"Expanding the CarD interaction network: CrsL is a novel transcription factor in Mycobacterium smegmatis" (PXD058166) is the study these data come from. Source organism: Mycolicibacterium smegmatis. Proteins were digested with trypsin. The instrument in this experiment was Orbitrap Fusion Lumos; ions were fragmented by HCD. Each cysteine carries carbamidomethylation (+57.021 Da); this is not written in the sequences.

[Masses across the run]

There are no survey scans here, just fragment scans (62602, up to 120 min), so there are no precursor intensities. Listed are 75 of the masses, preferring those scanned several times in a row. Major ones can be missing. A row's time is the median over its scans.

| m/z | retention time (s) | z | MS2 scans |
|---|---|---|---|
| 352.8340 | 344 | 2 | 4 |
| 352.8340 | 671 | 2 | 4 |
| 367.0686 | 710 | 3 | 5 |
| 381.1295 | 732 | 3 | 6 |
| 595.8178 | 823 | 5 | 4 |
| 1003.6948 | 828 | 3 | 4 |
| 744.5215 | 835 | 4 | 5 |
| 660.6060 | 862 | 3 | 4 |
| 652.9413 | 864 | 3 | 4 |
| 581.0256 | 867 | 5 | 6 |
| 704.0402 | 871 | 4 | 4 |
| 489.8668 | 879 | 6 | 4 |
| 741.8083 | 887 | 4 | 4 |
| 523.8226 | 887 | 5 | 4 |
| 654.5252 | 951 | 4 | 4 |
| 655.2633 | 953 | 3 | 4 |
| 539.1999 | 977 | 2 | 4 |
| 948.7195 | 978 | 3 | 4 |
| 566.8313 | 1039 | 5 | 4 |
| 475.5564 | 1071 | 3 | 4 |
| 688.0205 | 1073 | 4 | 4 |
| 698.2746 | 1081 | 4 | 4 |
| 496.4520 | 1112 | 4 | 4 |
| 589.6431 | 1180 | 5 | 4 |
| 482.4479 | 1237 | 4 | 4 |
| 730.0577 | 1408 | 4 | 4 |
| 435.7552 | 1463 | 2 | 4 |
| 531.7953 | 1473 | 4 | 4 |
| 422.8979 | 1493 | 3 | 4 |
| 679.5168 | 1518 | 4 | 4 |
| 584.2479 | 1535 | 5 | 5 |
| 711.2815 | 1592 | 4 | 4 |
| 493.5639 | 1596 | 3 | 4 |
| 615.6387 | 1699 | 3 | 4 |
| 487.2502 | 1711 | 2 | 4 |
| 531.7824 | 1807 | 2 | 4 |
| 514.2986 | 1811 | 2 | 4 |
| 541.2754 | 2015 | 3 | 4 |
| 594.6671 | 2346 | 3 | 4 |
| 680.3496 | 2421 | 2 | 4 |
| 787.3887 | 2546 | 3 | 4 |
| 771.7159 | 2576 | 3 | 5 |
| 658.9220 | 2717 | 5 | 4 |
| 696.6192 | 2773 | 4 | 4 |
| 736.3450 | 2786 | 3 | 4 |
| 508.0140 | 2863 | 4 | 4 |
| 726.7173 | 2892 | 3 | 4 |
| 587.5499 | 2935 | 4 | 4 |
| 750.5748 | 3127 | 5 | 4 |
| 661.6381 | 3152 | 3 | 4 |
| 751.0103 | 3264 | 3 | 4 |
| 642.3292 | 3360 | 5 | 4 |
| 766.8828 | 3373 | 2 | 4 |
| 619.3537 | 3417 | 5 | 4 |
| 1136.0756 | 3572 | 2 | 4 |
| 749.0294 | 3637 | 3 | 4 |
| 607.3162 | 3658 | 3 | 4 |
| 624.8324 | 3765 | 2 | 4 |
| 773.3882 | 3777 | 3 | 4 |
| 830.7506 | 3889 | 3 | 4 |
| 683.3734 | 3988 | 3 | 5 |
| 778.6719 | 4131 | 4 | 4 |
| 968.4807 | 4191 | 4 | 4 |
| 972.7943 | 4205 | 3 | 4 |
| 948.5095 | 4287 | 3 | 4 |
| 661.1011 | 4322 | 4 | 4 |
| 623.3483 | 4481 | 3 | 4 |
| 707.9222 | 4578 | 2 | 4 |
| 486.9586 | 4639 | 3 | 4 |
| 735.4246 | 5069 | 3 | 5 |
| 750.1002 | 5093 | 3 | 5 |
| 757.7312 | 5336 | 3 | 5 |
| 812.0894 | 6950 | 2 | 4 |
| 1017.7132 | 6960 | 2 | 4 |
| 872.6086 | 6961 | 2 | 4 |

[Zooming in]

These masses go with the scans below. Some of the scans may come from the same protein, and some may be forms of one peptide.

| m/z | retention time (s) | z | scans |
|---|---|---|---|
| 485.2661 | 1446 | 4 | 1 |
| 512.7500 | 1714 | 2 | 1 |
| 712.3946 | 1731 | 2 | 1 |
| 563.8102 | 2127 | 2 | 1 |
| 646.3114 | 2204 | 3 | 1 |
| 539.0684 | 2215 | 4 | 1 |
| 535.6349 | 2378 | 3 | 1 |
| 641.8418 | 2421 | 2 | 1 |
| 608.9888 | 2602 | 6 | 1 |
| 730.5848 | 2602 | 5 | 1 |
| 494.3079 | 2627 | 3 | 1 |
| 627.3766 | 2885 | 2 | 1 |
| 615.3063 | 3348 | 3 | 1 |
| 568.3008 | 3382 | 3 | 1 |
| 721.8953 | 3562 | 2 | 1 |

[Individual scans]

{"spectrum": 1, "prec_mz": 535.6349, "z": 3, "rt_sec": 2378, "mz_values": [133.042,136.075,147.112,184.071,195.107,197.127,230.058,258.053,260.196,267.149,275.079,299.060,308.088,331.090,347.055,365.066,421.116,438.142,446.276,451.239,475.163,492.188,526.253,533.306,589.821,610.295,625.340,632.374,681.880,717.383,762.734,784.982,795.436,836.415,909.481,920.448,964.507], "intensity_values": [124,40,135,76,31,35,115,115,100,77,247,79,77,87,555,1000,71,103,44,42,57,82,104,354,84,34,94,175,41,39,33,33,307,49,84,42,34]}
Explained peaks: {"147.11": "y1", "197.13": "y3++", "589.82": "y10++", "625.34": "y11++", "681.88": "y12++", "836.42": "y7", "964.51": "y8"}
Interpretation: ELLATLKEQGEFVK (almost certain, 99%)

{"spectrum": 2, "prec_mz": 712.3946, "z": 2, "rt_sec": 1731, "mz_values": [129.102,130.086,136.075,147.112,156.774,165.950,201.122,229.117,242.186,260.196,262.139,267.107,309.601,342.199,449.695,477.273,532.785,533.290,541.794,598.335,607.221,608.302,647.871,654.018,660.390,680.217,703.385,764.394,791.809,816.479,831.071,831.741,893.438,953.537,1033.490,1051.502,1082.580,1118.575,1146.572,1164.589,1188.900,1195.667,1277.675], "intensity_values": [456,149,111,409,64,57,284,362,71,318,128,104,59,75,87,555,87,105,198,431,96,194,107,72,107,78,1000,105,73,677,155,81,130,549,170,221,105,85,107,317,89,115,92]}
Explained peaks: {"129.10": "y1-H2O", "130.09": "y1-NH3", "147.11": "y1", "201.12": "a2", "229.12": "b2", "242.19": "y2-H2O", "260.20": "y2", "267.11": "internal EH", "342.20": "b3", "477.27": "y9++", "532.79": "y10-H2O++", "533.29": "y10-H2O++ iso1", "541.79": "y10++", "598.34": "y11++", "608.30": "b5", "647.87": "y12++", "660.39": "y6", "703.39": "precursor-H2O++", "764.39": "b7", "816.48": "y8", "893.44": "b8", "953.54": "y9", "1033.49": "b10-H2O", "1051.50": "b10", "1082.58": "y10", "1146.57": "b11-H2O", "1164.59": "b11", "1195.67": "y11", "1277.68": "b12"}
Interpretation: EVLEHGVETGIIK (almost certain, 99%)

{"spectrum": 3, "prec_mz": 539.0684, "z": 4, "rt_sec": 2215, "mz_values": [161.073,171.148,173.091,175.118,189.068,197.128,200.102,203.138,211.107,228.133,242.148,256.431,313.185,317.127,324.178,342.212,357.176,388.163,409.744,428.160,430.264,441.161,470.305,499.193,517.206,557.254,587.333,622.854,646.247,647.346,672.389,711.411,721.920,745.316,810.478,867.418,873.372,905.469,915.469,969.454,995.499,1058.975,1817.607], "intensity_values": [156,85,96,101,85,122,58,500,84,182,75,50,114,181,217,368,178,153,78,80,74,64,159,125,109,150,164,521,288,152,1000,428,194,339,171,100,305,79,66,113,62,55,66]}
Explained peaks: {"175.12": "y1", "313.19": "internal NVV", "409.74": "y7++", "587.33": "y10++", "622.85": "y11++", "672.39": "y12++", "711.41": "b6", "721.92": "y13++", "810.48": "b7"}
Interpretation: LLRDNVVVAQNLTVSSLRR (highly likely, 90%)
Further peaks fit a co-eluting peptide: GMQAEEVQIA [z=2] - b2 189.07, y2 203.14, b3 317.13, b4 388.16, y4 430.26, b5 517.21, b6 646.25, b7 745.32, b8 873.37

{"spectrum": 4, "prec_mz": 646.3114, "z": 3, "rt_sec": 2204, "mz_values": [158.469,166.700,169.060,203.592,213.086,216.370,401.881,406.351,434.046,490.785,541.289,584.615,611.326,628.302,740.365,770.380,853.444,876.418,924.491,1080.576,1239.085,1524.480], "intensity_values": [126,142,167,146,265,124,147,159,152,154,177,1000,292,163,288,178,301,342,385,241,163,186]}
Explained peaks: {"169.06": "b2-NH3", "213.09": "internal PD", "584.62": "y16+++", "611.33": "y5", "740.37": "y6", "770.38": "y14++", "853.44": "y7", "876.42": "y16++", "924.49": "y8", "1080.58": "y10"}
Interpretation: ANPDMEAQGVAIEAHLDR (highly likely, 90%)

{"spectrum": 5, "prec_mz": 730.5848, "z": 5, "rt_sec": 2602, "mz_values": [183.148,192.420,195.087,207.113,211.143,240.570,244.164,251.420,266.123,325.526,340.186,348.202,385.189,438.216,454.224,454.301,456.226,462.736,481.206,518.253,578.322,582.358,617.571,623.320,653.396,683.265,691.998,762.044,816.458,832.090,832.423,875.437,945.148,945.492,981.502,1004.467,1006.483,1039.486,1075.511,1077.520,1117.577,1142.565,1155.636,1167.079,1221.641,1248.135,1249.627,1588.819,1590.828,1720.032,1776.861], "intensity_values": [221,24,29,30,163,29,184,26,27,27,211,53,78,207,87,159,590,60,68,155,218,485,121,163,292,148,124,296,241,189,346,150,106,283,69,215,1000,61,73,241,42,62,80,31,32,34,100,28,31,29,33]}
Explained peaks: {"183.15": "a2", "195.09": "internal HG", "211.14": "b2", "244.16": "y2", "266.12": "internal HQ", "340.19": "internal PLE", "348.20": "b3", "454.30": "y4", "481.21": "internal VDEH", "578.32": "y11++", "582.36": "y6", "623.32": "b11++", "653.40": "y7", "762.04": "b21+++", "816.46": "y8", "832.09": "b23+++", "832.42": "b23+++ iso1", "945.15": "b26+++", "945.49": "y9", "1117.58": "b10", "1142.57": "b21++", "1155.64": "y11"}
Interpretation: LPHGAYVELHQPLGPVDEHGHPIPLEYAGAPLPK (highly likely, 90%)

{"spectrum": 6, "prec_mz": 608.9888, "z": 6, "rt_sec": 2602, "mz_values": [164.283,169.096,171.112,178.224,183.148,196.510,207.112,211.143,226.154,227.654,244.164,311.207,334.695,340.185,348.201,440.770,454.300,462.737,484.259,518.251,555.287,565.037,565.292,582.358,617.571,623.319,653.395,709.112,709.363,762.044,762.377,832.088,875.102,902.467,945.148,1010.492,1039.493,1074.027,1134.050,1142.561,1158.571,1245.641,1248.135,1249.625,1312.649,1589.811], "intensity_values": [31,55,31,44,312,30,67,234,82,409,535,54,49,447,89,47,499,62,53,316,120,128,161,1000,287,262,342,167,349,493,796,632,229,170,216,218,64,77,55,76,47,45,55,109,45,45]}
Same neutral mass as scan 5, at another charge and at about the same time. Shared peaks include that scan's b21++, b21+++, b23+++, b26+++, y2, y4, y6 and y7.
Explained peaks: {"169.10": "internal AP", "171.11": "internal LG", "183.15": "a2", "211.14": "b2", "226.15": "y2-H2O", "227.65": "y4++", "244.16": "y2", "340.19": "internal PLE", "348.20": "b3", "454.30": "y4", "582.36": "y6", "623.32": "b11++", "653.40": "y7", "762.04": "b21+++", "762.38": "b21+++ iso1", "832.09": "b23+++", "945.15": "b26+++", "1074.03": "b20++", "1134.05": "b21-NH3++", "1142.56": "b21++", "1245.64": "b11"}
Interpretation: LPHGAYVELHQPLGPVDEHGHPIPLEYAGAPLPK (highly likely, 90%)

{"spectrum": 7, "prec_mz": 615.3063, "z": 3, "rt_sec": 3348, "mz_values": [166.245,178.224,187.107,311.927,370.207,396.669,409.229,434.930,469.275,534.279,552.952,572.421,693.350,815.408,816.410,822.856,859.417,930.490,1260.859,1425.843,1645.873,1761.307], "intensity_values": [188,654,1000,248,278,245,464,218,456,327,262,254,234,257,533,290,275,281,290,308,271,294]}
Explained peaks: {"187.11": "a2", "409.23": "y3", "534.28": "y8++", "815.41": "y13++", "930.49": "y7"}
Interpretation: DVGMVFQHFNLFPHR (highly likely, 90%)

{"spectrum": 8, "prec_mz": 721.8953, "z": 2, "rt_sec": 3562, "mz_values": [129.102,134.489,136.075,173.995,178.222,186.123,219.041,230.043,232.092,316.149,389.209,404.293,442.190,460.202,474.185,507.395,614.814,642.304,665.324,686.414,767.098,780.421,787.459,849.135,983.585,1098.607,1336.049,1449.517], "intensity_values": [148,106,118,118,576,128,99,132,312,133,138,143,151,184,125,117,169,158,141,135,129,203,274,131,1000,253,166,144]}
Explained peaks: {"232.09": "b3", "316.15": "internal SLD", "389.21": "y3", "442.19": "b5-H2O", "460.20": "b5", "686.41": "y6", "787.46": "y7", "983.59": "y9", "1098.61": "y10"}
Interpretation: SGSLDPVTALLVDR (highly likely, 90%)

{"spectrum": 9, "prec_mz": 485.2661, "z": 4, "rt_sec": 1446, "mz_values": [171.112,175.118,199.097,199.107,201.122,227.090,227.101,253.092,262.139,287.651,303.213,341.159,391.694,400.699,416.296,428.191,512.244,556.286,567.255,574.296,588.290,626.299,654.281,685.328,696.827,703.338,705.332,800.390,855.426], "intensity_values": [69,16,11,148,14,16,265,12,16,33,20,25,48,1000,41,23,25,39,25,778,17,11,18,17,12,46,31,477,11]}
Explained peaks: {"175.12": "y1", "303.21": "y2", "341.16": "b3-H2O", "416.30": "y3", "512.24": "b9++", "626.30": "b11++", "705.33": "b13++"}
Interpretation: SDREVLEHGVETGIIKR (highly likely, 90%)

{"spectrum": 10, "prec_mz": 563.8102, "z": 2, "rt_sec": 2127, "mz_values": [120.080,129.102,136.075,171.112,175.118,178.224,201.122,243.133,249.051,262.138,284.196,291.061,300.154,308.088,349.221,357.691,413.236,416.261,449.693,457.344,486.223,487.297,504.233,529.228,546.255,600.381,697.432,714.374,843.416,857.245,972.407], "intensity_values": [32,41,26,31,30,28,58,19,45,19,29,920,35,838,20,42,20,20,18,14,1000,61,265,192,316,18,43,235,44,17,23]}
Explained peaks: {"171.11": "b2", "175.12": "y1", "284.20": "b3", "357.69": "y6++", "413.24": "b4", "714.37": "y6", "843.42": "y7"}
Interpretation: LGIEPAEELR (highly likely, 90%)

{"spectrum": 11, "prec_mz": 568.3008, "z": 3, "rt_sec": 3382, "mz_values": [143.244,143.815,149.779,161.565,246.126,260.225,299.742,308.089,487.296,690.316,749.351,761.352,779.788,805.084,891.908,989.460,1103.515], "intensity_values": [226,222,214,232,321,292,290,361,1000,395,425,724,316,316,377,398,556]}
Explained peaks: {"487.30": "y5", "690.32": "b6", "761.35": "b7", "989.46": "b9", "1103.52": "b10"}
Interpretation: RGEFEAALDNLGAALR (highly likely, 90%)

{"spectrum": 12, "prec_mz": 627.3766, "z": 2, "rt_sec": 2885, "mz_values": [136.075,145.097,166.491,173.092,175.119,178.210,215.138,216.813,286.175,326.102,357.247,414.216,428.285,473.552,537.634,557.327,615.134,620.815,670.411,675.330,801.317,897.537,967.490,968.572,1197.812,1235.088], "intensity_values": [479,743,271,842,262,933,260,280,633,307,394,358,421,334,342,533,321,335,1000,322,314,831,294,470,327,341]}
Explained peaks: {"145.10": "a2", "173.09": "b2", "286.18": "b3", "357.25": "y3", "428.29": "y4", "557.33": "y5", "670.41": "y6", "897.54": "y8", "968.57": "y9"}
Interpretation: TALANIIEAPIK (almost certain, 99%)

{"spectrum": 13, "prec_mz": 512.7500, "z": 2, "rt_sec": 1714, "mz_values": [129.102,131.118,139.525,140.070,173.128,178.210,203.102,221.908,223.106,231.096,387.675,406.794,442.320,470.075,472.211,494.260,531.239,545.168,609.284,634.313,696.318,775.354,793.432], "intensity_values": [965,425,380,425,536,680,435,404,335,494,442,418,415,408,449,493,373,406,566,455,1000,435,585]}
Explained peaks: {"129.10": "y1-H2O", "494.26": "y4", "531.24": "b6", "609.28": "y5", "696.32": "y6"}
Interpretation: GASLSDFAEK (highly likely, 90%)

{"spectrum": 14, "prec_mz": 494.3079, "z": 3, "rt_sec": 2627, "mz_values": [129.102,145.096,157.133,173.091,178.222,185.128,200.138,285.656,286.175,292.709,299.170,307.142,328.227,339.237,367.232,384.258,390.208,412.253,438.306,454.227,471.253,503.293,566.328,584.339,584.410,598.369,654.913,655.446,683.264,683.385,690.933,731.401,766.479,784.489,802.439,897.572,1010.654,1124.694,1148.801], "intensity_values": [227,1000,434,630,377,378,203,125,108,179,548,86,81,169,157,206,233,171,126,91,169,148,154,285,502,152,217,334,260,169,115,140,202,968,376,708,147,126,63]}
Against scan 12, this peptide measures about 227.16 Da heavier. Shared peaks include that scan's b2 and b3. Moved by the same mass: that scan's y3 to 584.41 (y5 here), y4 to 655.45 (y6 here), y5 to 784.49 (y7 here), y6 to 897.57 (y8 here), y8 to 1124.69 (y10 here).
Explained peaks: {"129.10": "y1-H2O", "145.10": "a2", "173.09": "b2", "286.18": "b3", "292.71": "y5++", "299.17": "internal LAN", "328.23": "y6++", "339.24": "internal PIK", "412.25": "internal LANI", "438.31": "internal PIKV", "454.23": "b5-NH3", "471.25": "b5", "566.33": "b6-H2O", "584.34": "b6", "584.41": "y5", "598.37": "y11++", "654.91": "y12++", "655.45": "y6", "766.48": "y7-H2O", "784.49": "y7", "897.57": "y8", "1010.65": "y9", "1124.69": "y10"}
Interpretation: TALANIIEAPIKVK (almost certain, 99%)
Further peaks fit a co-eluting peptide: ALADLLGTGR [z=2] - b2 185.13, y4 390.21, y5 503.29, y7 731.40, y8 802.44

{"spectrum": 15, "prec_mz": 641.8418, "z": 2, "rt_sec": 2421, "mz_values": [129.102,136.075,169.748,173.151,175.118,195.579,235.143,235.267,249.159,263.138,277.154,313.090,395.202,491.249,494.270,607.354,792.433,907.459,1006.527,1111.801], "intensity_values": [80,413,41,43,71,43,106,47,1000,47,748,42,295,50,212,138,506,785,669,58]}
Explained peaks: {"136.08": "Y immonium", "175.12": "y1", "235.14": "internal YV-CO", "249.16": "a2", "263.14": "internal YV", "277.15": "b2", "395.20": "y3", "491.25": "b4", "494.27": "y4", "607.35": "y5", "792.43": "y7", "907.46": "y8", "1006.53": "y9"}
Interpretation: LYVDGQLVGYR (almost certain, 99%)

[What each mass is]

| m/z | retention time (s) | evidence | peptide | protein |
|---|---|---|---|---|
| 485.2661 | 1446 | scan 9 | SDREVLEHGVETGIIKR | Cytochrome bc1 complex cytochrome b subunit (A0R052) |
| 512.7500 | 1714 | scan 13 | GASLSDFAEK | infB |
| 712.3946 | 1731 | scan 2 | EVLEHGVETGIIK | Cytochrome bc1 complex cytochrome b subunit (A0R052) |
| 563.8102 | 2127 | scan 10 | LGIEPAEELR | CBS domain protein (A0QYF2) |
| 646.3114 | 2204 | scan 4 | ANPDMEAQGVAIEAHLDR | infB |
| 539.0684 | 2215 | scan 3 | LLRDNVVVAQNLTVSSLRR | infB |
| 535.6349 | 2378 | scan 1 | ELLATLKEQGEFVK | infB |
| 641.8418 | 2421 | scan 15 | LYVDGQLVGYR | ABC-type polar-amino-acid transporter (A0QXB2) |
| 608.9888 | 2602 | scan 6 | LPHGAYVELHQPLGPVDEHGHPIPLEYAGAPLPK | Cytochrome bc1 complex cytochrome b subunit (A0R052) |
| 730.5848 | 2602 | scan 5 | LPHGAYVELHQPLGPVDEHGHPIPLEYAGAPLPK | Cytochrome bc1 complex cytochrome b subunit (A0R052) |
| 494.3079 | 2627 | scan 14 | TALANIIEAPIKVK | ABC-type polar-amino-acid transporter (A0QXB2) |
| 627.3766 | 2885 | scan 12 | TALANIIEAPIK | ABC-type polar-amino-acid transporter (A0QXB2) |
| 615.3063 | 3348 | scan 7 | DVGMVFQHFNLFPHR | ABC-type polar-amino-acid transporter (A0QXB2) |
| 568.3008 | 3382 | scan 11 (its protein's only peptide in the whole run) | RGEFEAALDNLGAALR | Tetratricopeptide repeat family protein (A0R0C6) (rests on one peptide) |
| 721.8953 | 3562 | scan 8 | SGSLDPVTALLVDR | CBS domain protein (A0QYF2) |

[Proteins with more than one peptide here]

- Scans 1, 3, 4 and 13: 4 peptides of Translation initiation factor IF-2 (infB, I7FJV9). These scans cover residues 20-33, 348-357, 605-622 and 876-894 of its 934 residues.
- Scans 2, 5, 6 and 9: 3 peptides of Cytochrome bc1 complex cytochrome b subunit (MSMEG_4263, A0R052). These scans cover residues 436-486 of its 546 residues.
- Scans 7, 12, 14 and 15: 4 peptides of ABC-type polar-amino-acid transporter (MSMEG_3237, A0QXB2). These scans cover residues 69-79 and 99-127 of its 261 residues.
- Scans 8 and 10: 2 peptides of CBS domain protein (MSMEG_3637, A0QYF2). These scans cover residues 179-188 and 206-219 of its 461 residues.